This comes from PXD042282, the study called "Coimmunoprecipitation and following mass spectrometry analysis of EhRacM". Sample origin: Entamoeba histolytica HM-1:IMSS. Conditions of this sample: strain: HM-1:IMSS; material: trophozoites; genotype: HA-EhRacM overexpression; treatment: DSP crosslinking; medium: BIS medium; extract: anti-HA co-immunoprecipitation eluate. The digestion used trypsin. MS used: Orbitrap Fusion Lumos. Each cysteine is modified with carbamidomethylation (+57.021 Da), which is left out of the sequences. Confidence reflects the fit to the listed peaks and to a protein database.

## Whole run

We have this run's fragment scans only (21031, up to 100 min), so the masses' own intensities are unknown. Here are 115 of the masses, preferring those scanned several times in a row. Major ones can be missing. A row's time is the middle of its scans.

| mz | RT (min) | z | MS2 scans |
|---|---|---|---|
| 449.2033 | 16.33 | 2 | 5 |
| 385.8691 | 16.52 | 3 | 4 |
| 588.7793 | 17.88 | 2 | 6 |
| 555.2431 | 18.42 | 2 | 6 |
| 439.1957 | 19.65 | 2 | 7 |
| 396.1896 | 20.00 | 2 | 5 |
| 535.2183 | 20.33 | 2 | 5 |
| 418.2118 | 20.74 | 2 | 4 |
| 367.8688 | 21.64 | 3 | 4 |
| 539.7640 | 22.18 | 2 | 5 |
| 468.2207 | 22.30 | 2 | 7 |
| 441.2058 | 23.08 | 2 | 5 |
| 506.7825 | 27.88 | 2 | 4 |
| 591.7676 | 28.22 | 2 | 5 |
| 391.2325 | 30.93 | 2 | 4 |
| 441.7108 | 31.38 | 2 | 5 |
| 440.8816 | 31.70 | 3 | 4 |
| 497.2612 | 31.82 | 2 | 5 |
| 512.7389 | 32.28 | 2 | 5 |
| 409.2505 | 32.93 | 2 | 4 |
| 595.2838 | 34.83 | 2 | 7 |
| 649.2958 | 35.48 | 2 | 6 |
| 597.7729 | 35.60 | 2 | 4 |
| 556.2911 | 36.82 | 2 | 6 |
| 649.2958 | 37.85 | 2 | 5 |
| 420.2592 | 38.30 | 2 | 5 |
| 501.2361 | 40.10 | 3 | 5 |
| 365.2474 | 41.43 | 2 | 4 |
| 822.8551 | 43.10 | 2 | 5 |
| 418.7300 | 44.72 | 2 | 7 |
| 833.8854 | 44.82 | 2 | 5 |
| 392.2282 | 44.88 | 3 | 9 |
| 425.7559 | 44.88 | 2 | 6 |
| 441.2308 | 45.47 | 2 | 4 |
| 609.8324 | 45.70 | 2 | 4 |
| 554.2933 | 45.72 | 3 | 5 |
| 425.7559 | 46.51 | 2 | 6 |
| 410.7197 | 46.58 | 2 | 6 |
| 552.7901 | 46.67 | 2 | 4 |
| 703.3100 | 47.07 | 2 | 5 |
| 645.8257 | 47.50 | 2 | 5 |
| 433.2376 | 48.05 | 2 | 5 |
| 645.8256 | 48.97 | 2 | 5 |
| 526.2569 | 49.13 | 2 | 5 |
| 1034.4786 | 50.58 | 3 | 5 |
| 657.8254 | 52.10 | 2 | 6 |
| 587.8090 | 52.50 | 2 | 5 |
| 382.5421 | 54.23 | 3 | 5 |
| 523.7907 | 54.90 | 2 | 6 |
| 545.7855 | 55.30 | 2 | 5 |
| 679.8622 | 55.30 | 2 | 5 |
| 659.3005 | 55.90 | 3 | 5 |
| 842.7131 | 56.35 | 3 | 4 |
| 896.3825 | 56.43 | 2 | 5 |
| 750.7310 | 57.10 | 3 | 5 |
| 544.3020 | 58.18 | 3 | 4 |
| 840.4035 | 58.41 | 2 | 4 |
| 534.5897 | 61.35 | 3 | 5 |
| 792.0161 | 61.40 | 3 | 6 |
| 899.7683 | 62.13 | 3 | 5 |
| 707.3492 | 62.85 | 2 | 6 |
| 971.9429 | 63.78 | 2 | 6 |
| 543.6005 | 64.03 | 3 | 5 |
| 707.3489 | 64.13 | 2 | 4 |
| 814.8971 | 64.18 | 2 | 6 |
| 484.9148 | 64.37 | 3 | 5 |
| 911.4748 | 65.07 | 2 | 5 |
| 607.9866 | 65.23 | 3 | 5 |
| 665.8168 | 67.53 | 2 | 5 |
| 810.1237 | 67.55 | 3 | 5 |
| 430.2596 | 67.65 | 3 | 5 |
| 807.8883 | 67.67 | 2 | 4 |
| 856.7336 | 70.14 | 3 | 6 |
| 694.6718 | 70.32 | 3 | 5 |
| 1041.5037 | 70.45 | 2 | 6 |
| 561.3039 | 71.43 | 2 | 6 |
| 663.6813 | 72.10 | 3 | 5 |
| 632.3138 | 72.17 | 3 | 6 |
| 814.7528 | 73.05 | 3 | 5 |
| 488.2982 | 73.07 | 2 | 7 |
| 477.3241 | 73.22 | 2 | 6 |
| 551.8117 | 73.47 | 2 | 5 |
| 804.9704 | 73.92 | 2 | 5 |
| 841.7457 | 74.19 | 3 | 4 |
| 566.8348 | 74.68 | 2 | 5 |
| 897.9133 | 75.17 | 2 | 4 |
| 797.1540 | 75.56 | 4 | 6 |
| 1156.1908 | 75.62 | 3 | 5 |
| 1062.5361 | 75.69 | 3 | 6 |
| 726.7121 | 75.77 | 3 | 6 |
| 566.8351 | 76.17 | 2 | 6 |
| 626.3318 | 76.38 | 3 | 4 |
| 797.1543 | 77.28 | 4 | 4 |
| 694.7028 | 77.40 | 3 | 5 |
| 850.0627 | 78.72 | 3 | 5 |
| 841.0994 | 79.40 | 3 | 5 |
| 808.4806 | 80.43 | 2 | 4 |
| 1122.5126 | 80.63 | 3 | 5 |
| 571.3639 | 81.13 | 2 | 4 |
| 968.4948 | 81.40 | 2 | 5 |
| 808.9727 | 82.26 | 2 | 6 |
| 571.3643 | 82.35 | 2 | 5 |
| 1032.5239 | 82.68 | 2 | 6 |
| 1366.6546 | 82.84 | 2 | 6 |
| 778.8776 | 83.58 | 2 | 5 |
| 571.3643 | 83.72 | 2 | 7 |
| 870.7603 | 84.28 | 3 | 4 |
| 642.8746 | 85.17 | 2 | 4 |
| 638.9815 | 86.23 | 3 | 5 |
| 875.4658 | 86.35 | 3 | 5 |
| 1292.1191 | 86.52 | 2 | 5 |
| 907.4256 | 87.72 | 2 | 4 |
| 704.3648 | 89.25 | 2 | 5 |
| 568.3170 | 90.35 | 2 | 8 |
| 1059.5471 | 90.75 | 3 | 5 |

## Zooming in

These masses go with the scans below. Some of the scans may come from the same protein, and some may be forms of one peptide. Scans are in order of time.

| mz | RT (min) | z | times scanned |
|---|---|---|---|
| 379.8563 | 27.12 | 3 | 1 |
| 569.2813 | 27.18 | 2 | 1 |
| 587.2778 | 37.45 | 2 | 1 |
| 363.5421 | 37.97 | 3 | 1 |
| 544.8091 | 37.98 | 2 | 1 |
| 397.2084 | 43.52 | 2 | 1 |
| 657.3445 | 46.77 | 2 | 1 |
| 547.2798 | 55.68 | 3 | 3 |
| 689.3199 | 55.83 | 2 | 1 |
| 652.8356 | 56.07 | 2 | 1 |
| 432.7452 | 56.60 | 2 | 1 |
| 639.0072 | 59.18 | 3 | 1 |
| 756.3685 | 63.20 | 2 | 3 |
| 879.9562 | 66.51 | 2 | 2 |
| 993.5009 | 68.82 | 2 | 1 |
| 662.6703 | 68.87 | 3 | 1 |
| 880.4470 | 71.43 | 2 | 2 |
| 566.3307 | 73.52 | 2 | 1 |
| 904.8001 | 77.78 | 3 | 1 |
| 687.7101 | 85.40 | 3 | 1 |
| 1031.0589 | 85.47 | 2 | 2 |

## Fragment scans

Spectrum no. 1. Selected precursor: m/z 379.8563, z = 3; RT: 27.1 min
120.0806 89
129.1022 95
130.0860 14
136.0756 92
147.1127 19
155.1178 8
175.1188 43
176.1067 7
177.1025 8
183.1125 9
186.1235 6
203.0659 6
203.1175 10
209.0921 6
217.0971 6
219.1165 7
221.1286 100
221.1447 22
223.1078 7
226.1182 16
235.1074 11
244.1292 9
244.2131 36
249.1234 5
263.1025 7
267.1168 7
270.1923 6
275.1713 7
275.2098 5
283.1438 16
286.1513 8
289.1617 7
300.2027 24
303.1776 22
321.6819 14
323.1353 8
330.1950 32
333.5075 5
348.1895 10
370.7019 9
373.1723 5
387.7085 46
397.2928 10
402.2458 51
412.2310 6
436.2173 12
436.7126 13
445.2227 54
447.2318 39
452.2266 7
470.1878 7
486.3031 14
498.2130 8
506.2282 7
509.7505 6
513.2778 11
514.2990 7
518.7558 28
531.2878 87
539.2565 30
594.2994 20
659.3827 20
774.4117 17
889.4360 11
Proposed peptide: TFDDKEVQR, probability 0.99
Annotation:
mz,ion
175.1188,y1
303.1776,y2
402.2458,y3
531.2878,y4
659.3827,y5
330.1950,y5++
774.4117,y6
387.7085,y6++
889.4360,y7
445.2227,y7++
518.7558,y8++
249.1234,b2
286.1513,y2-NH3
513.2778,y4-H2O
321.6819,y5-NH3++
436.2173,y7-H2O++
436.7126,y7-NH3++
509.7505,y8-H2O++
221.1286,a2
235.1074,FD-CO internal
244.1292,DK internal
263.1025,FD internal
373.1723,DKE internal
120.0806,imm F

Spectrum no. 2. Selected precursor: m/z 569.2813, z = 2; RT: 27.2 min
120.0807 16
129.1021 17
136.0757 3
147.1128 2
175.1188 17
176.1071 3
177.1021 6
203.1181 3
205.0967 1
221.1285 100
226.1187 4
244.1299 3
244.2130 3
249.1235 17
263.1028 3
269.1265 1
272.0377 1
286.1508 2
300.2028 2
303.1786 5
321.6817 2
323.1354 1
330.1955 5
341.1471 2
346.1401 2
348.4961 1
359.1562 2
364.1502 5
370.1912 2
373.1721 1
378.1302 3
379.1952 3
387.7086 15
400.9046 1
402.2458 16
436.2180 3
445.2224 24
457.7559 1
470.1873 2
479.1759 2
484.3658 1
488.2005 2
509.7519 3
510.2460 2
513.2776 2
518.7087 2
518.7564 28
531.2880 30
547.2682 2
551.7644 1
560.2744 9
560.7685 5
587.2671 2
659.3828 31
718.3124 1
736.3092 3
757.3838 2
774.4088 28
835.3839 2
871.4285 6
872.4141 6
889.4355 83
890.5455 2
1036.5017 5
Same neutral mass as scan 1, at another charge and at about the same time. The peaks in common include scan 1's y4, y5, y5++, y6, y6++, y7, y7++ and y8++.
Proposed peptide: TFDDKEVQR, probability 0.99
Annotation:
mz,ion
175.1188,y1
303.1786,y2
402.2458,y3
531.2880,y4
659.3828,y5
330.1955,y5++
774.4088,y6
387.7086,y6++
889.4355,y7
445.2224,y7++
1036.5017,y8
518.7564,y8++
249.1235,b2
364.1502,b3
479.1759,b4
736.3092,b6
835.3839,b7
286.1508,y2-NH3
513.2776,y4-H2O
321.6817,y5-NH3++
757.3838,y6-NH3
379.1952,y6-NH3++
871.4285,y7-H2O
872.4141,y7-NH3
436.2180,y7-H2O++
509.7519,y8-H2O++
510.2460,y8-NH3++
346.1401,b3-H2O
221.1285,a2
560.2744,precursor-H2O++
560.7685,precursor-NH3++
244.1299,DK internal
263.1028,FD internal
359.1562,DDK internal
373.1721,DKE internal
378.1302,FDD internal
488.2005,DDKE internal
120.0807,imm F

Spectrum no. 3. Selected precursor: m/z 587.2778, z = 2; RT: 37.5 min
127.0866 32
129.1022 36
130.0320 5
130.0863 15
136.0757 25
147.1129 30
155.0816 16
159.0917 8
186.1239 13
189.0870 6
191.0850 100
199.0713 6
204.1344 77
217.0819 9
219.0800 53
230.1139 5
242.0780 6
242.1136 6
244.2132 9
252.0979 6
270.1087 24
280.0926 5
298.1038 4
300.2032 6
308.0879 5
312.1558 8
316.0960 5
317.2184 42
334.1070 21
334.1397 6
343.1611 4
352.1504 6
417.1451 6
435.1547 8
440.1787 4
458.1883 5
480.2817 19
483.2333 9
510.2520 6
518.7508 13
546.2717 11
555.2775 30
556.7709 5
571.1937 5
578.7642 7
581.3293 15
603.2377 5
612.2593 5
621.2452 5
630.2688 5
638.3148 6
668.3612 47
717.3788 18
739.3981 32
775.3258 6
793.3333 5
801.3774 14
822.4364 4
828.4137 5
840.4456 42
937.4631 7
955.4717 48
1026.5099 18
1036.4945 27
Proposed peptide: M[+15.9949]ADTASTYLGK, probability 0.99
Annotation:
mz,ion
147.1129,y1
204.1344,y2
317.2184,y3
480.2817,y4
581.3293,y5
668.3612,y6
739.3981,y7
840.4456,y8
955.4717,y9
1026.5099,y10
219.0800,b2
334.1070,b3
435.1547,b4
129.1022,y1-H2O
130.0863,y1-NH3
186.1239,y2-H2O
822.4364,y8-H2O
937.4631,y9-H2O
155.0816,b2-CH4SO
270.1087,b3-CH4SO
316.0960,b3-H2O
417.1451,b4-H2O
630.2688,b7-CH4SO
793.3333,b8-CH4SO
191.0850,a2
555.2775,precursor-CH4SO++
578.7642,precursor-NH3++
189.0870,ST internal
199.0713,DT-H2O internal
217.0819,DT internal
334.1397,STY-H2O internal
352.1504,STY internal
136.0757,imm Y

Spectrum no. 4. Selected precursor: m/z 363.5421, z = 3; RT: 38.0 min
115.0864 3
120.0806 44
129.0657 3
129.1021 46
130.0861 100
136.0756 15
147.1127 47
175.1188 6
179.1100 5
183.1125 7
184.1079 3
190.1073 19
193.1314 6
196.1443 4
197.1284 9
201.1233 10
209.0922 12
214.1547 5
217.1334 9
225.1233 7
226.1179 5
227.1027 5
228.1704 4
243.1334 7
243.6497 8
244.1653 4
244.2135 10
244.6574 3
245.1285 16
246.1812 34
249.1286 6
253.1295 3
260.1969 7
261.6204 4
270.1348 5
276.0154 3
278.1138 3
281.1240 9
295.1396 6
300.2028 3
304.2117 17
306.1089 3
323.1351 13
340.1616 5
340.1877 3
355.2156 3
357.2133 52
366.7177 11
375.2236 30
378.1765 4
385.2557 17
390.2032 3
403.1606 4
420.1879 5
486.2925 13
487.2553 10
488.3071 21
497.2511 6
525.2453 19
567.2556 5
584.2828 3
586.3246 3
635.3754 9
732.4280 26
Proposed peptide: NNKPFIEVK, probability 0.99
Annotation:
mz,ion
147.1127,y1
246.1812,y2
375.2236,y3
488.3071,y4
244.6574,y4++
635.3754,y5
732.4280,y6
366.7177,y6++
129.1021,y1-H2O
130.0861,y1-NH3
228.1704,y2-H2O
357.2133,y3-H2O
179.1100,y3-H2O++
340.1616,b3-NH3
584.2828,b5-NH3
217.1334,PF-CO internal
225.1233,IE-H2O internal
243.1334,IE internal
245.1285,PF internal
390.2032,FIE internal
487.2553,PFIE internal
586.3246,PFIEV internal
120.0806,imm F

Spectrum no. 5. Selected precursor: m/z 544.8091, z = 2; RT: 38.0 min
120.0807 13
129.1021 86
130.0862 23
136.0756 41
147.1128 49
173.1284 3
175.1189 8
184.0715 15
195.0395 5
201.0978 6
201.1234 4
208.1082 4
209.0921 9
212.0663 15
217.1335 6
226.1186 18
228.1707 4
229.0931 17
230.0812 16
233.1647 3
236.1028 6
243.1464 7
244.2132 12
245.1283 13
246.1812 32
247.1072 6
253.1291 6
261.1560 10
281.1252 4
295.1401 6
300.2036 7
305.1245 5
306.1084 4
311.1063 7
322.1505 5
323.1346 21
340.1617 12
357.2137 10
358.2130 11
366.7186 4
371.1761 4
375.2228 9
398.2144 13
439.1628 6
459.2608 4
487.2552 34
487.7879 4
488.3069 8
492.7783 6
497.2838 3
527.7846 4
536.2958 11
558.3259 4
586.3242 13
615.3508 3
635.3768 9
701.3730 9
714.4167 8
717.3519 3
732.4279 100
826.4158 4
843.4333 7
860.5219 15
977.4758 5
The same neutral mass as scan 4, at another charge and at about the same time. The peaks in common include that scan's y1, y2, y3, y4, y5, y6 and y6++.
Proposed peptide: NNKPFIEVK, probability 0.99
Annotation:
mz,ion
147.1128,y1
246.1812,y2
375.2228,y3
488.3069,y4
635.3768,y5
732.4279,y6
366.7186,y6++
860.5219,y7
487.7879,y8++
229.0931,b2
843.4333,b7
129.1021,y1-H2O
130.0862,y1-NH3
228.1707,y2-H2O
357.2137,y3-H2O
714.4167,y6-H2O
212.0663,b2-NH3
340.1617,b3-NH3
826.4158,b7-NH3
201.0978,a2
536.2958,precursor-NH3++
217.1335,PF-CO internal
243.1464,NK internal
245.1283,PF internal
358.2130,PFI internal
487.2552,PFIE internal
586.3242,PFIEV internal
120.0807,imm F
Likely co-fragmented peptide: YM[+15.9949]QYDSQGFVHNK, 3+, precursor 544.91. Ions: y2 261.1560, b2 311.1063, y3 398.2144, b3 439.1628, y4 497.2838, y6 701.3730

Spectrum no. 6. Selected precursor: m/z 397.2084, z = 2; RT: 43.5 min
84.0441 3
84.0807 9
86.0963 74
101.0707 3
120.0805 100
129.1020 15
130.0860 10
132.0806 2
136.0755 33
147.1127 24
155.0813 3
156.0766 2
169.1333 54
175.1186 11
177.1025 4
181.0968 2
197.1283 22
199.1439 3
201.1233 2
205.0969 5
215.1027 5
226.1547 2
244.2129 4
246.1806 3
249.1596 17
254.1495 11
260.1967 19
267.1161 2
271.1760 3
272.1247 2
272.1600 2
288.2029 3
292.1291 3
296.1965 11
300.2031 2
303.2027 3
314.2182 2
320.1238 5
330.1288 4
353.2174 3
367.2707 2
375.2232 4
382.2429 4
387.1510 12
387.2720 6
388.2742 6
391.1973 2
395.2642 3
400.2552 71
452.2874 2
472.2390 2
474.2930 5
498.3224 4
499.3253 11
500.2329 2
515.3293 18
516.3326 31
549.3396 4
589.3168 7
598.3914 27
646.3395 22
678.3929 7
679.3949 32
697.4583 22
Proposed peptide: FGDVDIK, probability 0.99
Annotation:
mz,ion
147.1127,y1
260.1967,y2
375.2232,y3
474.2930,y4
589.3168,y5
646.3395,y6
205.0969,b2
320.1238,b3
129.1020,y1-H2O
130.0860,y1-NH3
177.1025,a2
292.1291,a3
272.1247,GDV internal
330.1288,DVD internal
387.1510,GDVD internal
84.0807,imm K-NH3
86.0963,imm L/I
120.0805,imm F

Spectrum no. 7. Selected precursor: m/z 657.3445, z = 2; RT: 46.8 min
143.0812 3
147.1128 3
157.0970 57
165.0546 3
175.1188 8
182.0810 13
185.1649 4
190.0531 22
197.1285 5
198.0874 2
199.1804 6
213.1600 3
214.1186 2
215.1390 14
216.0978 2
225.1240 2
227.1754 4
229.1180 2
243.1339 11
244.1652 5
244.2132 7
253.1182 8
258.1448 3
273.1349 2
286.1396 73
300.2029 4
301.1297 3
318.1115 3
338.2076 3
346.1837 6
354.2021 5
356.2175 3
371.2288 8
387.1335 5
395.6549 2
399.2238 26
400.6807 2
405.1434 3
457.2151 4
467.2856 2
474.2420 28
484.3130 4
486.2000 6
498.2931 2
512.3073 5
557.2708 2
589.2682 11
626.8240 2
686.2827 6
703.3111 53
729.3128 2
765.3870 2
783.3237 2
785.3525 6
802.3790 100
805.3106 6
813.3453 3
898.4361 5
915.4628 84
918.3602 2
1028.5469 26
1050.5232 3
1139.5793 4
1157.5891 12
Proposed peptide: GVEIIVNDQGNR, probability 0.99
Annotation:
mz,ion
175.1188,y1
346.1837,y3
474.2420,y4
589.2682,y5
703.3111,y6
802.3790,y7
915.4628,y8
1028.5469,y9
1157.5891,y10
157.0970,b2
286.1396,b3
399.2238,b4
512.3073,b5
457.2151,y4-NH3
686.2827,y6-NH3
785.3525,y7-NH3
898.4361,y8-NH3
258.1448,a3
371.2288,a4
484.3130,a5
185.1649,IV-CO internal
199.1804,II-CO internal
213.1600,IV internal
214.1186,VN internal
215.1390,EI-CO internal
225.1240,EI-H2O internal
227.1754,II internal
229.1180,VE internal
243.1339,EI internal
338.2076,EII-H2O internal
356.2175,EII internal

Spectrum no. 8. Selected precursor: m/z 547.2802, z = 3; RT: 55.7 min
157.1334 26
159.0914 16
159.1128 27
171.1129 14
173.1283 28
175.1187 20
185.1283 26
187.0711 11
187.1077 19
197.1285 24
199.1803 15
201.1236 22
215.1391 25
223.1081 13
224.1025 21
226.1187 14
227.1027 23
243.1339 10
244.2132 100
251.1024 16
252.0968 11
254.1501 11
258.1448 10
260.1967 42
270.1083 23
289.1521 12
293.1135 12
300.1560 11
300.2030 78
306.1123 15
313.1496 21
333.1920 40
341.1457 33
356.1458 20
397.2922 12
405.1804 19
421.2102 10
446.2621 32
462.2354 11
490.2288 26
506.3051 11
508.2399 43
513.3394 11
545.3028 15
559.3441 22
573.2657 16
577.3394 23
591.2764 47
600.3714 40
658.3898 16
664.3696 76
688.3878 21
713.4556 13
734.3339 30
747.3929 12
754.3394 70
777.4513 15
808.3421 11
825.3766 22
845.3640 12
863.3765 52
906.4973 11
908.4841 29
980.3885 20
Proposed peptide: KEYSPEEISAM[+15.9949]VIK, probability 0.99
Annotation:
mz,ion
260.1967,y2
506.3051,y4
577.3394,y5
664.3696,y6
777.4513,y7
906.4973,y8
258.1448,b2
421.2102,b3
508.2399,b4
734.3339,b6
863.3765,b7
513.3394,y5-CH4SO
600.3714,y6-CH4SO
713.4556,y7-CH4SO
490.2288,b4-H2O
845.3640,b7-H2O
306.1123,SAM[+15.9949] internal
356.1458,PEE internal
405.1804,SAM[+15.9949]V internal

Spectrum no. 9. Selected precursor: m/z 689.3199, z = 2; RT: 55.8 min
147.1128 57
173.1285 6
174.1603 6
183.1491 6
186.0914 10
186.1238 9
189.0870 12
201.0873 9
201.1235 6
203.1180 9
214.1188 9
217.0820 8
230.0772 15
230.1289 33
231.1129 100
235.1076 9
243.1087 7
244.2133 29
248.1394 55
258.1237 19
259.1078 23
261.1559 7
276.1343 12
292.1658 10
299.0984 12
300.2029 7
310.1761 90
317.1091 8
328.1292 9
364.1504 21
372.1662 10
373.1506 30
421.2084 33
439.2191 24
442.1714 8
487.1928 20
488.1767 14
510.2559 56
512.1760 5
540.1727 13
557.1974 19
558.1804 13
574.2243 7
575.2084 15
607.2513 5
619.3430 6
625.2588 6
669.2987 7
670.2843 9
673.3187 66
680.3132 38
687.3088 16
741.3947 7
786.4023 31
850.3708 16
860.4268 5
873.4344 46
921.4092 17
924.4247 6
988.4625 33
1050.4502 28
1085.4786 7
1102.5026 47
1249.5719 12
Proposed peptide: QFNDSLYAEYK, probability 0.99
Annotation:
mz,ion
147.1128,y1
310.1761,y2
439.2191,y3
510.2559,y4
673.3187,y5
786.4023,y6
873.4344,y7
988.4625,y8
1102.5026,y9
1249.5719,y10
276.1343,b2
292.1658,y2-H2O
421.2084,y3-H2O
1085.4786,y9-NH3
258.1237,b2-H2O
259.1078,b2-NH3
372.1662,b3-H2O
373.1506,b3-NH3
487.1928,b4-H2O
488.1767,b4-NH3
574.2243,b5-H2O
575.2084,b5-NH3
687.3088,b6-H2O
850.3708,b7-H2O
921.4092,b8-H2O
1050.4502,b9-H2O
248.1394,a2
680.3132,precursor-H2O++
173.1285,SL-CO internal
201.0873,AE internal
201.1235,SL internal
230.0772,ND internal
235.1076,YA internal
299.0984,NDS-H2O internal
317.1091,NDS internal
364.1504,YAE internal

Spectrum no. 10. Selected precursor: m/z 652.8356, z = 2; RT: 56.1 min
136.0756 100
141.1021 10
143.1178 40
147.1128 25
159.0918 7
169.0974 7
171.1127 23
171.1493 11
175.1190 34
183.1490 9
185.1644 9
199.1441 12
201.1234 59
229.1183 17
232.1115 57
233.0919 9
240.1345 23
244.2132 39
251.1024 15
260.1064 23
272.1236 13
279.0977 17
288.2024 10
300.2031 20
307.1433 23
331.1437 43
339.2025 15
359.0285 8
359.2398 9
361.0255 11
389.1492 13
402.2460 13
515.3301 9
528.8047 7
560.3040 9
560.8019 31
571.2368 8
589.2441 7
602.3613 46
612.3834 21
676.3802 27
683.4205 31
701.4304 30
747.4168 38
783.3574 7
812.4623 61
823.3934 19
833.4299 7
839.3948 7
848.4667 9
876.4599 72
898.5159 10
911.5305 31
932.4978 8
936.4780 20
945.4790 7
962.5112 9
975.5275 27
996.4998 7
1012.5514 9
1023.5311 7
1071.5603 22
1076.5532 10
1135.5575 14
Proposed peptide: DINNM[+15.9949]VSLNIR, probability 0.99
Annotation:
mz,ion
175.1190,y1
288.2024,y2
402.2460,y3
515.3301,y4
602.3613,y5
701.4304,y6
848.4667,y7
962.5112,y8
1076.5532,y9
229.1183,b2
683.4205,y6-H2O
898.5159,y8-CH4SO
945.4790,y8-NH3
1012.5514,y9-CH4SO
201.1234,a2

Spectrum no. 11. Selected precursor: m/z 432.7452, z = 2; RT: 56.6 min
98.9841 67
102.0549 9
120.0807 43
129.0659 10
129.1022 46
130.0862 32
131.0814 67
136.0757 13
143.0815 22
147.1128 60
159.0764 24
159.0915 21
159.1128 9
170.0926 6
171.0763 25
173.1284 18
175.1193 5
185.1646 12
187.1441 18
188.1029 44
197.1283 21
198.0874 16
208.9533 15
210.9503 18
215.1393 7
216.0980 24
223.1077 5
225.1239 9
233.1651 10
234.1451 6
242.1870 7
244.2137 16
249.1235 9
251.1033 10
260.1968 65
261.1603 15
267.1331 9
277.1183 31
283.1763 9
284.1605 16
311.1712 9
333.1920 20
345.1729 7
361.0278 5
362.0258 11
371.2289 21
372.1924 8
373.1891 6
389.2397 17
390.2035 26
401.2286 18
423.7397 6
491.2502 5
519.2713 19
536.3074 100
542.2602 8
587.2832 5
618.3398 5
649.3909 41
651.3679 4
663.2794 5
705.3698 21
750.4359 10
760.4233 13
Proposed peptide: NTIFEIK, probability 0.99
Annotation:
mz,ion
147.1128,y1
260.1968,y2
389.2397,y3
536.3074,y4
649.3909,y5
750.4359,y6
216.0980,b2
129.1022,y1-H2O
130.0862,y1-NH3
242.1870,y2-H2O
371.2289,y3-H2O
198.0874,b2-H2O
311.1712,b3-H2O
587.2832,b5-H2O
188.1029,a2
423.7397,precursor-H2O++
187.1441,TI-CO internal
197.1283,TI-H2O internal
215.1393,TI internal
233.1651,IF-CO internal
249.1235,FE-CO internal
261.1603,IF internal
277.1183,FE internal
372.1924,IFE-H2O internal
390.2035,IFE internal
491.2502,TIFE internal
102.0549,imm E
120.0807,imm F

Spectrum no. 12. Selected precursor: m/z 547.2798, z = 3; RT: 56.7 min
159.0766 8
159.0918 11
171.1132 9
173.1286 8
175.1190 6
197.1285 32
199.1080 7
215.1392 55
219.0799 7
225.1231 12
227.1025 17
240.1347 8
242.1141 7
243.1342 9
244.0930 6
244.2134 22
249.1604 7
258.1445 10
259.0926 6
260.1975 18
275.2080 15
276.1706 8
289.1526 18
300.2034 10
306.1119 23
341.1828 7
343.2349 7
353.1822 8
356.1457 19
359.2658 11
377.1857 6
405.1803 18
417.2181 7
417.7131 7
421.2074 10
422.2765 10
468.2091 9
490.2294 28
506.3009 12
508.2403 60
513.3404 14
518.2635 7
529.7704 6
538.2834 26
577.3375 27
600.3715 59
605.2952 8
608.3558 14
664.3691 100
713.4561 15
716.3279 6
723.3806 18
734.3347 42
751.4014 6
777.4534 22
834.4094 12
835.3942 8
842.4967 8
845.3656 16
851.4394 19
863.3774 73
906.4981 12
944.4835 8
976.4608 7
The same precursor as scan 8. Recurring here: that scan's b6, b7, y2, y4, y5, y6, y7 and y8.
Proposed peptide: KEYSPEEISAM[+15.9949]VIK, probability 0.99
Annotation:
mz,ion
260.1975,y2
359.2658,y3
506.3009,y4
577.3375,y5
664.3691,y6
777.4534,y7
906.4981,y8
258.1445,b2
421.2074,b3
508.2403,b4
605.2952,b5
734.3347,b6
863.3774,b7
976.4608,b8
513.3404,y5-CH4SO
600.3715,y6-CH4SO
713.4561,y7-CH4SO
842.4967,y8-CH4SO
240.1347,b2-H2O
490.2294,b4-H2O
716.3279,b6-H2O
845.3656,b7-H2O
159.0766,SA internal
199.1080,PE-CO internal
215.1392,EI-CO internal
219.0799,AM[+15.9949] internal
225.1231,EI-H2O internal
227.1025,PE internal
243.1342,EI internal
259.0926,EE internal
306.1119,SAM[+15.9949] internal
356.1457,PEE internal
405.1803,SAM[+15.9949]V internal

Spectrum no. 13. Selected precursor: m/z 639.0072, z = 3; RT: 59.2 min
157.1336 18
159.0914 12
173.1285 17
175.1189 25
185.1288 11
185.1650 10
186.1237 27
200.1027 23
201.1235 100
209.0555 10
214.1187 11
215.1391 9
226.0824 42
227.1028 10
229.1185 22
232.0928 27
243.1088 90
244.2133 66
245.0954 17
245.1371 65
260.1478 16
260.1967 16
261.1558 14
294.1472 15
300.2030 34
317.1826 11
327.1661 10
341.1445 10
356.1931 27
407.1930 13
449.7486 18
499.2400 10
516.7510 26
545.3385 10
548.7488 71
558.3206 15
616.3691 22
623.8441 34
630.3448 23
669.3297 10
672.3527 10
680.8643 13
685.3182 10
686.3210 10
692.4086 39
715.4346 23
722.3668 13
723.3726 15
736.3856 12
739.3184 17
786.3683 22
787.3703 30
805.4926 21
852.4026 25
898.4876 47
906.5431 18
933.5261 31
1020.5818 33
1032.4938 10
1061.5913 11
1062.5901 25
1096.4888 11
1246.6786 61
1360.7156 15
Proposed peptide: NQIAQNPENTIFEIKR, probability 0.99
Annotation:
mz,ion
175.1189,y1
545.3385,y4
692.4086,y5
805.4926,y6
906.5431,y7
1020.5818,y8
1246.6786,y10
623.8441,y10++
1360.7156,y11
680.8643,y11++
243.1088,b2
356.1931,b3
669.3297,b6
672.3527,y11-NH3++
736.3856,y12-NH3++
226.0824,b2-NH3
341.1445,NPE internal

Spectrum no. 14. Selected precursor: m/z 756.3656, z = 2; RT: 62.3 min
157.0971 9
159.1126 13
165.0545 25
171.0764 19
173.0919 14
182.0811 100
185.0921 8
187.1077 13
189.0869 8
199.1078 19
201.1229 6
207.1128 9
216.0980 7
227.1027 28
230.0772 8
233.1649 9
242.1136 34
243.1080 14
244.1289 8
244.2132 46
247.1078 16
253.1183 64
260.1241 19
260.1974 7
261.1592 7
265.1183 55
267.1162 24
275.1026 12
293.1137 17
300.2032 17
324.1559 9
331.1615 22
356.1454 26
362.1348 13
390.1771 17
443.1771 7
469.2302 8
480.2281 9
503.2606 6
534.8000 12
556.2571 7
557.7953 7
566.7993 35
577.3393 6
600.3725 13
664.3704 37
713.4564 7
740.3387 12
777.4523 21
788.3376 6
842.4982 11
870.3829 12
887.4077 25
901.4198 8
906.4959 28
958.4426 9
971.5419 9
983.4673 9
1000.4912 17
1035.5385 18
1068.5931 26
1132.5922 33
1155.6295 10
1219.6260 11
Against scan 12, the neutral mass is about 128.10 Da lighter. Recurring here: that scan's y2, y5, y6, y7 and y8. Shifted by that mass: that scan's b3 to 293.1137 (b2 here).
Proposed peptide: EYSPEEISAM[+15.9949]VIK, probability 0.99
Annotation:
mz,ion
260.1974,y2
577.3393,y5
664.3704,y6
777.4523,y7
906.4959,y8
1035.5385,y9
1132.5922,y10
566.7993,y10++
1219.6260,y11
293.1137,b2
600.3725,y6-CH4SO
713.4564,y7-CH4SO
842.4982,y8-CH4SO
971.5419,y9-CH4SO
1068.5931,y10-CH4SO
534.8000,y10-CH4SO++
557.7953,y10-H2O++
1155.6295,y11-CH4SO
275.1026,b2-H2O
362.1348,b3-H2O
265.1183,a2
356.1454,PEE internal
443.1771,SPEE internal
469.2302,PEEI internal

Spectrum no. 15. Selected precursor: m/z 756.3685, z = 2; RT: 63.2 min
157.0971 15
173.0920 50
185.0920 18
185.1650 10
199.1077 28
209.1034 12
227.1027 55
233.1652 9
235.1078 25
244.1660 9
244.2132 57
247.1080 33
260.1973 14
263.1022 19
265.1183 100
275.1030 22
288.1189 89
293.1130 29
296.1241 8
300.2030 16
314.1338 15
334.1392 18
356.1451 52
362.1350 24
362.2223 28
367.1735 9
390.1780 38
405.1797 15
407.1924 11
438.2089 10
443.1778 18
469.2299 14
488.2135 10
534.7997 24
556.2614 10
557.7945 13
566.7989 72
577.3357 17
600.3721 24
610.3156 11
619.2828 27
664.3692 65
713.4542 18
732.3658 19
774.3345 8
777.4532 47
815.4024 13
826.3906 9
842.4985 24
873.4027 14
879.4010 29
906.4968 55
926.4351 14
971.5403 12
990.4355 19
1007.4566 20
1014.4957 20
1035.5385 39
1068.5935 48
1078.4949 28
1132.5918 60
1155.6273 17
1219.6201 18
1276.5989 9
The same precursor as scan 14. The peaks in common include that scan's y5, y6, y7, y8, y9, y10, y10++ and y11.
Proposed peptide: EYSPEEISAM[+15.9949]VIK, probability 0.99
Annotation:
mz,ion
260.1973,y2
577.3357,y5
664.3692,y6
777.4532,y7
906.4968,y8
1035.5385,y9
1132.5918,y10
566.7989,y10++
1219.6201,y11
610.3156,y11++
293.1130,b2
600.3721,y6-CH4SO
713.4542,y7-CH4SO
842.4985,y8-CH4SO
971.5403,y9-CH4SO
1068.5935,y10-CH4SO
534.7997,y10-CH4SO++
557.7945,y10-H2O++
1155.6273,y11-CH4SO
275.1030,b2-H2O
362.1350,b3-H2O
265.1183,a2
296.1241,SPE-H2O internal
314.1338,SPE internal
356.1451,PEE internal
405.1797,SAM[+15.9949]V internal
443.1778,SPEE internal
469.2299,PEEI internal
556.2614,PEEIS internal

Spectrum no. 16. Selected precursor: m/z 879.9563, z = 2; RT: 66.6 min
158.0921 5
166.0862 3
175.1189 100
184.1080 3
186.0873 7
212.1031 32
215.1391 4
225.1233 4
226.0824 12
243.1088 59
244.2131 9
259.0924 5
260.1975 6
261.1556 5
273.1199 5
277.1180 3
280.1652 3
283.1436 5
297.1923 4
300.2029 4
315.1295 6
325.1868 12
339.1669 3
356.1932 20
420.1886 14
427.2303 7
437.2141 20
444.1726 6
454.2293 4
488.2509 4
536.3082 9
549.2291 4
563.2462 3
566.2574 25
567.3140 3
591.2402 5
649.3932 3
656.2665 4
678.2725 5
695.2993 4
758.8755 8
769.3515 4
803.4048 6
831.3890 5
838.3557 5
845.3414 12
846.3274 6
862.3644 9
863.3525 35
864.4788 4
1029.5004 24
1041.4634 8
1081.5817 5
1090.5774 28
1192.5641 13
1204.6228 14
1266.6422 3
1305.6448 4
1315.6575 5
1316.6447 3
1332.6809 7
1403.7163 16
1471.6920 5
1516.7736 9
Compared with scan 13, the neutral mass is about 156.10 Da lighter. The peaks in common include scan 13's b2 and b3. Moved by the same mass: that scan's y5 to 536.3082 (y4 here), y6 to 649.3932 (y5 here), y8 to 864.4788 (y7 here), y10 to 1090.5774 (y9 here), y11 to 1204.6228 (y10 here).
Proposed peptide: NQIAQNPENTIFEIK, probability 0.99
Annotation:
mz,ion
260.1975,y2
536.3082,y4
649.3932,y5
864.4788,y7
1090.5774,y9
1204.6228,y10
1332.6809,y11
1403.7163,y12
243.1088,b2
356.1932,b3
427.2303,b4
1315.6575,y11-NH3
226.0824,b2-NH3
339.1669,b3-NH3

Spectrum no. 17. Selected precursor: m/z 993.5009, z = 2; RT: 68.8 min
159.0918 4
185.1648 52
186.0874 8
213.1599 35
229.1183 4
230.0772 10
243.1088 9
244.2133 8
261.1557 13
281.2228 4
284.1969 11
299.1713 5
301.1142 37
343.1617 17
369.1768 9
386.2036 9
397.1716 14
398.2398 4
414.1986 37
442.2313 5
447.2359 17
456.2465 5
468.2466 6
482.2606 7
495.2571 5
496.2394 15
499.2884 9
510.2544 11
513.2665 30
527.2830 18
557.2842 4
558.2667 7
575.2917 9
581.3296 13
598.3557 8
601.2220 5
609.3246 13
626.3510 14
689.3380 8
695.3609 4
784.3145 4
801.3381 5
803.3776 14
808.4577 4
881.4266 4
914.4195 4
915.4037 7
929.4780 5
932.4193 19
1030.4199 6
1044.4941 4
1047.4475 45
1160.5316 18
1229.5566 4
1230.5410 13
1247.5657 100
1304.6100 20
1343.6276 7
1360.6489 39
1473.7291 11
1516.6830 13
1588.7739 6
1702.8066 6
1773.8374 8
Proposed peptide: VIANDLISIDENNQWNK, probability 0.99
Annotation:
mz,ion
261.1557,y2
447.2359,y3
575.2917,y4
689.3380,y5
803.3776,y6
932.4193,y7
1047.4475,y8
1160.5316,y9
1247.5657,y10
1360.6489,y11
1473.7291,y12
1588.7739,y13
1702.8066,y14
1773.8374,y15
213.1599,b2
284.1969,b3
398.2398,b4
513.2665,b5
626.3510,b6
557.2842,y4-H2O
558.2667,y4-NH3
914.4195,y7-H2O
915.4037,y7-NH3
1030.4199,y8-NH3
1229.5566,y10-H2O
1230.5410,y10-NH3
1343.6276,y11-NH3
495.2571,b5-H2O
496.2394,b5-NH3
609.3246,b6-NH3
808.4577,b8-H2O
185.1648,a2
598.3557,a6
186.0874,AN internal
229.1183,DL internal
230.0772,ND internal
243.1088,NQ internal
299.1713,IAN internal
301.1142,AND internal
343.1617,NDL internal
414.1986,IAND internal
456.2465,NDLI internal
159.0918,imm W

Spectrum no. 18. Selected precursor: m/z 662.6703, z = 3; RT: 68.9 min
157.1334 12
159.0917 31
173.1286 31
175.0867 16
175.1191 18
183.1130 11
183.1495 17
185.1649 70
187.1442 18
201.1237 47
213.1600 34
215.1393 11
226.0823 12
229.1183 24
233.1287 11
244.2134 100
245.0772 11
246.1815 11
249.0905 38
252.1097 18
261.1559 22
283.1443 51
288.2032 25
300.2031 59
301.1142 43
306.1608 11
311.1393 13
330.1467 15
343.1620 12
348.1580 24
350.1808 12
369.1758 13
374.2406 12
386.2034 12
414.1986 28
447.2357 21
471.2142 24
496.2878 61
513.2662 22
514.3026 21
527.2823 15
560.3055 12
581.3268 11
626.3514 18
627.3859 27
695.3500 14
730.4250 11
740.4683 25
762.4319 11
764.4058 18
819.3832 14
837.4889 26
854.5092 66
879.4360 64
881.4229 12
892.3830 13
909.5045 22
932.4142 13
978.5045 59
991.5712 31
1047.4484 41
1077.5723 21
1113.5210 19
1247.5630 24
The same neutral mass as scan 17, in a different charge state and at about the same time. The peaks in common include scan 17's b2, b5, b6, y2, y3, y7, y8 and y10.
Proposed peptide: VIANDLISIDENNQWNK, probability 0.99
Annotation:
mz,ion
261.1559,y2
447.2357,y3
932.4142,y7
1047.4484,y8
1247.5630,y10
213.1600,b2
513.2662,b5
626.3514,b6
185.1649,a2
159.0917,imm W

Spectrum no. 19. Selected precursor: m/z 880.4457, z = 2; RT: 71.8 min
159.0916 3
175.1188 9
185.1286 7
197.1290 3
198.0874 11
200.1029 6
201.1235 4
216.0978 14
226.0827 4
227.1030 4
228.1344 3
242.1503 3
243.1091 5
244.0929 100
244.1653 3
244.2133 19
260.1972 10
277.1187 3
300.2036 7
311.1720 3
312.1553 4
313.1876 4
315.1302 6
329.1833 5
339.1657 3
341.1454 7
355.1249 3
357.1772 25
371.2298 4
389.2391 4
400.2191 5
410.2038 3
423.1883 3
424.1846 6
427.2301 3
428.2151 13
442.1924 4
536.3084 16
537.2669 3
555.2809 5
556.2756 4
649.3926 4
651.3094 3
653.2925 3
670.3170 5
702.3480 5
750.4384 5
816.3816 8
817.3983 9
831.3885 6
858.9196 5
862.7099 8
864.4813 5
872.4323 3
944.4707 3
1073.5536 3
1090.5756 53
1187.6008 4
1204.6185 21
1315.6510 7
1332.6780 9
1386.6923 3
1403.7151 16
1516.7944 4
Compared with scan 16, this peptide measures about 0.98 Da heavier. Shared peaks include that scan's y2, y4, y5, y7, y9, y10, y11 and y12. Moved by the same mass: scan 16's b2 to 244.0929, b3 to 357.1772, b4 to 428.2151.
Proposed peptide: N[+0.9840]QIAQNPENTIFEIK, probability 0.95
Annotation:
mz,ion
260.1972,y2
389.2391,y3
536.3084,y4
649.3926,y5
750.4384,y6
864.4813,y7
1090.5756,y9
1204.6185,y10
1332.6780,y11
1403.7151,y12
1516.7944,y13
244.0929,b2
357.1772,b3
428.2151,b4
556.2756,b5
670.3170,b6
371.2298,y3-H2O
1073.5536,y9-NH3
1187.6008,y10-NH3
1315.6510,y11-NH3
1386.6923,y12-NH3
226.0827,b2-H2O
339.1657,b3-H2O
410.2038,b4-H2O
653.2925,b6-NH3
216.0978,a2
329.1833,a3
400.2191,a4
185.1286,IA internal
200.1029,AQ internal
227.1030,PE internal
242.1503,QI internal
243.1091,QN internal
277.1187,FE internal
313.1876,QIA internal
341.1454,NPE internal
427.2301,IAQN internal
442.1924,PENT internal
555.2809,PENTI internal
702.3480,PENTIF internal

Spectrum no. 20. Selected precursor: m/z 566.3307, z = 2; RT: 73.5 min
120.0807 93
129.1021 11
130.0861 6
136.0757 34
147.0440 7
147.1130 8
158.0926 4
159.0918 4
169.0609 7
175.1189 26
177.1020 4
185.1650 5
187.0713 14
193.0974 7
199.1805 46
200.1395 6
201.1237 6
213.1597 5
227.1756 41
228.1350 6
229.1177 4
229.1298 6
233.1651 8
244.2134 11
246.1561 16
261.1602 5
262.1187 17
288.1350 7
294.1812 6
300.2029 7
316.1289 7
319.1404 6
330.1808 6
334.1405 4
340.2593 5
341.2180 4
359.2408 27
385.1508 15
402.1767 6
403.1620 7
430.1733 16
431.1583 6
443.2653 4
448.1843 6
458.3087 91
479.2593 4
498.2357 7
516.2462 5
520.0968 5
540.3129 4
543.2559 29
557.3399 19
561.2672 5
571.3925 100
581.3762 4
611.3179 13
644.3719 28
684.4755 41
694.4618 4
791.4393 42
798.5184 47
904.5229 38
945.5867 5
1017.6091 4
Proposed peptide: EGFNLIVIAR, probability 0.99
Annotation:
mz,ion
175.1189,y1
246.1561,y2
359.2408,y3
458.3087,y4
571.3925,y5
684.4755,y6
798.5184,y7
945.5867,y8
187.0713,b2
334.1405,b3
448.1843,b4
561.2672,b5
158.0926,y1-NH3
229.1298,y2-NH3
169.0609,b2-H2O
316.1289,b3-H2O
430.1733,b4-H2O
431.1583,b4-NH3
543.2559,b5-H2O
185.1650,IV-CO internal
199.1805,LI-CO internal
200.1395,NL-CO internal
213.1597,IV internal
227.1756,LI internal
228.1350,NL internal
262.1187,FN internal
319.1404,GFN internal
341.2180,NLI internal
120.0807,imm F

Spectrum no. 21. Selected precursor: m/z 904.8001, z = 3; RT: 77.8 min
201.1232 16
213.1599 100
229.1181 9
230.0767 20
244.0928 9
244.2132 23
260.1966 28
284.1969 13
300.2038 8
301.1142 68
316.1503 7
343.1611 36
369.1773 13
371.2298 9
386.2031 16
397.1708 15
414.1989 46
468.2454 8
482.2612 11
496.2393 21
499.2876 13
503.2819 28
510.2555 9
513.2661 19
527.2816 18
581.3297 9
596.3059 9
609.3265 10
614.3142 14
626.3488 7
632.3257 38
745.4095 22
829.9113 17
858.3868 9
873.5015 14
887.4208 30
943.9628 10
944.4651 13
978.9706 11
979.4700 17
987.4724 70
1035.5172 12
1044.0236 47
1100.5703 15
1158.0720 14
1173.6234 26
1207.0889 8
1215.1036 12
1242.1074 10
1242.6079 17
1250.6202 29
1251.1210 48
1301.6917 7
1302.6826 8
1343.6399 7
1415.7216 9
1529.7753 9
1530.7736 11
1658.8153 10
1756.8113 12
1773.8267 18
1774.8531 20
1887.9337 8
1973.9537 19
Against scan 18, the neutral mass is about 726.39 Da heavier. The peaks in common include that scan's b2, b5 and b6. Moved by the same mass: scan 18's y3 to 1173.6234 (y9 here), y7 to 1658.8153 (y13 here), y8 to 1773.8267 (y14 here), y10 to 1973.9537 (y16 here).
Proposed peptide: VIANDLISIDENNQWNKIENELK, probability 0.99
Annotation:
mz,ion
260.1966,y2
503.2819,y4
632.3257,y5
745.4095,y6
873.5015,y7
1173.6234,y9
1301.6917,y10
1415.7216,y11
1529.7753,y12
1658.8153,y13
829.9113,y13++
1773.8267,y14
887.4208,y14++
943.9628,y15++
1973.9537,y16
987.4724,y16++
1044.0236,y17++
1100.5703,y18++
1158.0720,y19++
1215.1036,y20++
1250.6202,y21++
213.1599,b2
284.1969,b3
513.2661,b5
626.3488,b6
371.2298,y3-H2O
614.3142,y5-H2O
1756.8113,y14-NH3
978.9706,y16-NH3++
1035.5172,y17-NH3++
1242.1074,y21-NH3++
496.2393,b5-NH3
609.3265,b6-NH3
201.1232,IS internal
229.1181,DL internal
230.0767,ND internal
244.0928,EN internal
301.1142,AND internal
316.1503,SID internal
343.1611,NDL internal
414.1989,IAND internal
944.4651,y15++ isotope
979.4700,y16-NH3++ isotope
1242.6079,y21-NH3++ isotope
1251.1210,y21++ isotope
1530.7736,y12 isotope

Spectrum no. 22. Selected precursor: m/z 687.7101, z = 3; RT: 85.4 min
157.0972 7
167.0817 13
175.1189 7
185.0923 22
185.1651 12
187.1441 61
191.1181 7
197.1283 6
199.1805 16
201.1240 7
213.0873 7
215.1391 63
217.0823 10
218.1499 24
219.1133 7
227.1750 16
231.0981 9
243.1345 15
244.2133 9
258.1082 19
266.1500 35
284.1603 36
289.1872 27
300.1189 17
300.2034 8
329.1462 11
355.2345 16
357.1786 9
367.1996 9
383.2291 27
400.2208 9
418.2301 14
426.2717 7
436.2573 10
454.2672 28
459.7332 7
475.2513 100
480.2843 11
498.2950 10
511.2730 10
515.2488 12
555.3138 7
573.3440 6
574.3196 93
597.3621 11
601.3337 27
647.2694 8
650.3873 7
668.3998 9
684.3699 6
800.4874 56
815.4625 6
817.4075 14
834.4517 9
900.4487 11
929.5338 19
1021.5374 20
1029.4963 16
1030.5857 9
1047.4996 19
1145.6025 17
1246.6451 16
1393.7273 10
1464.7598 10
Proposed peptide: ITPSVVAFTDTEILVGEAAK, probability 0.99
Annotation:
mz,ion
218.1499,y2
289.1872,y3
418.2301,y4
475.2513,y5
574.3196,y6
800.4874,y8
929.5338,y9
1030.5857,y10
1145.6025,y11
1246.6451,y12
1393.7273,y13
1464.7598,y14
215.1391,b2
498.2950,b5
597.3621,b6
668.3998,b7
815.4625,b8
201.1240,y2-NH3
400.2208,y4-H2O
197.1283,b2-H2O
480.2843,b5-H2O
650.3873,b7-H2O
187.1441,a2
157.0972,VG internal
167.0817,PS-H2O internal
185.0923,PS internal
191.1181,AF-CO internal
199.1805,IL-CO internal
213.0873,TE-H2O internal
217.0823,TD internal
219.1133,AF internal
227.1750,IL internal
231.0981,TE internal
243.1345,EI internal
258.1082,GEA internal
266.1500,PSV-H2O internal
284.1603,PSV internal
329.1462,GEAA internal
357.1786,VGEA internal
383.2291,PSVV internal
454.2672,PSVVA internal
601.3337,PSVVAF internal

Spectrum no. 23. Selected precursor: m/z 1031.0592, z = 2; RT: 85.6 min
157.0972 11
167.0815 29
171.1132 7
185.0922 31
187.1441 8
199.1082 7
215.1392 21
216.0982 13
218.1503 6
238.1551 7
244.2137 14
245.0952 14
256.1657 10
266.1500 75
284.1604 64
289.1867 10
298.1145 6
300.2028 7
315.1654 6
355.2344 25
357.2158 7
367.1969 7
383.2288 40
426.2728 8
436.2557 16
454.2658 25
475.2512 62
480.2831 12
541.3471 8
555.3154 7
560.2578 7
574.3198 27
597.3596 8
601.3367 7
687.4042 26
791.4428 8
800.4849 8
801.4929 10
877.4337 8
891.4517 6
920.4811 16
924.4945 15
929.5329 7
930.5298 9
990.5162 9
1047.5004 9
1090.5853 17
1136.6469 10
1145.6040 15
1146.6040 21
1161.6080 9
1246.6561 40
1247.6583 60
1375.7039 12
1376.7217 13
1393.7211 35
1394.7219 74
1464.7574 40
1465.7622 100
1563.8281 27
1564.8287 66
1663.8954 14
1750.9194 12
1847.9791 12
Same neutral mass as scan 22, in a different charge state and at about the same time. The peaks in common include that scan's y5, y6, y8, y9, y11, y12, y13 and y14.
Proposed peptide: ITPSVVAFTDTEILVGEAAK, probability 0.99
Annotation:
mz,ion
218.1503,y2
289.1867,y3
475.2512,y5
574.3198,y6
687.4042,y7
800.4849,y8
929.5329,y9
1145.6040,y11
1246.6561,y12
1393.7211,y13
1464.7574,y14
1563.8281,y15
215.1392,b2
597.3596,b6
1375.7039,y13-H2O
480.2831,b5-H2O
187.1441,a2
266.1500,PSV-H2O internal
284.1604,PSV internal
357.2158,SVVA internal
383.2288,PSVV internal
454.2658,PSVVA internal
601.3367,PSVVAF internal
1247.6583,y12 isotope

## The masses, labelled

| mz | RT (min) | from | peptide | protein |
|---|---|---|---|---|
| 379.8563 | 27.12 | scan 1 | TFDDKEVQR | Endoplasmic reticulum chaperone BIP (C4M770) |
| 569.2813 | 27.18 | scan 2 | TFDDKEVQR | Endoplasmic reticulum chaperone BIP (C4M770) |
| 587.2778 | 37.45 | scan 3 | M[+15.9949]ADTASTYLGK | Endoplasmic reticulum chaperone BIP (C4M770) |
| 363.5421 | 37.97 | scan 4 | NNKPFIEVK | Endoplasmic reticulum chaperone BIP (C4M770) |
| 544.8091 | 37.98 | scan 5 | NNKPFIEVK | Endoplasmic reticulum chaperone BIP (C4M770) |
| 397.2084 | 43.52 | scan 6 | FGDVDIK | B-keto acyl reductase, putative (C4M3T5) |
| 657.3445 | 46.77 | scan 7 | GVEIIVNDQGNR | Endoplasmic reticulum chaperone BIP (C4M770) |
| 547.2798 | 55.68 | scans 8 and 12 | KEYSPEEISAM[+15.9949]VIK | Endoplasmic reticulum chaperone BIP (C4M770) |
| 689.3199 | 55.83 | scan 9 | QFNDSLYAEYK | B-keto acyl reductase, putative (C4M3T5) |
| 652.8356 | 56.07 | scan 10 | DINNM[+15.9949]VSLNIR | B-keto acyl reductase, putative (C4M3T5) |
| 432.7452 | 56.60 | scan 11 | NTIFEIK | Endoplasmic reticulum chaperone BIP (C4M770) |
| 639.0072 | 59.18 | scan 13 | NQIAQNPENTIFEIKR | Endoplasmic reticulum chaperone BIP (C4M770) |
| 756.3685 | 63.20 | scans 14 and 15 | EYSPEEISAM[+15.9949]VIK | Endoplasmic reticulum chaperone BIP (C4M770) |
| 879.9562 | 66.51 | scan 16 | NQIAQNPENTIFEIK | Endoplasmic reticulum chaperone BIP (C4M770) |
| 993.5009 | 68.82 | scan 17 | VIANDLISIDENNQWNK | B-keto acyl reductase, putative (C4M3T5) |
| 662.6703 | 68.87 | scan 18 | VIANDLISIDENNQWNK | B-keto acyl reductase, putative (C4M3T5) |
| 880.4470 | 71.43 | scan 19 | N[+0.9840]QIAQNPENTIFEIK | Endoplasmic reticulum chaperone BIP (C4M770) |
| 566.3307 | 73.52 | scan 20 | EGFNLIVIAR | B-keto acyl reductase, putative (C4M3T5) |
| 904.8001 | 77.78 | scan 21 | VIANDLISIDENNQWNKIENELK | B-keto acyl reductase, putative (C4M3T5) |
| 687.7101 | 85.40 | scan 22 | ITPSVVAFTDTEILVGEAAK | Endoplasmic reticulum chaperone BIP (C4M770) |
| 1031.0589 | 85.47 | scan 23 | ITPSVVAFTDTEILVGEAAK | Endoplasmic reticulum chaperone BIP (C4M770) |

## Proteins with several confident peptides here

- Scans 1, 2, 3, 4, 5, 7, 8, 11, 12, 13, 14, 15, 16, 19, 22 and 23: 10 peptides of Endoplasmic reticulum chaperone BIP (EHI_199590, C4M770). These scans cover residues 50-97, 102-110, 123-131, 137-150 and 152-162 of its 661 residues.
- Scans 6, 9, 10, 17, 18, 20 and 21: 6 peptides of B-keto acyl reductase, putative (EHI_163540, C4M3T5). These scans cover residues 73-82, 104-126, 147-164 and 213-223 of its 319 residues.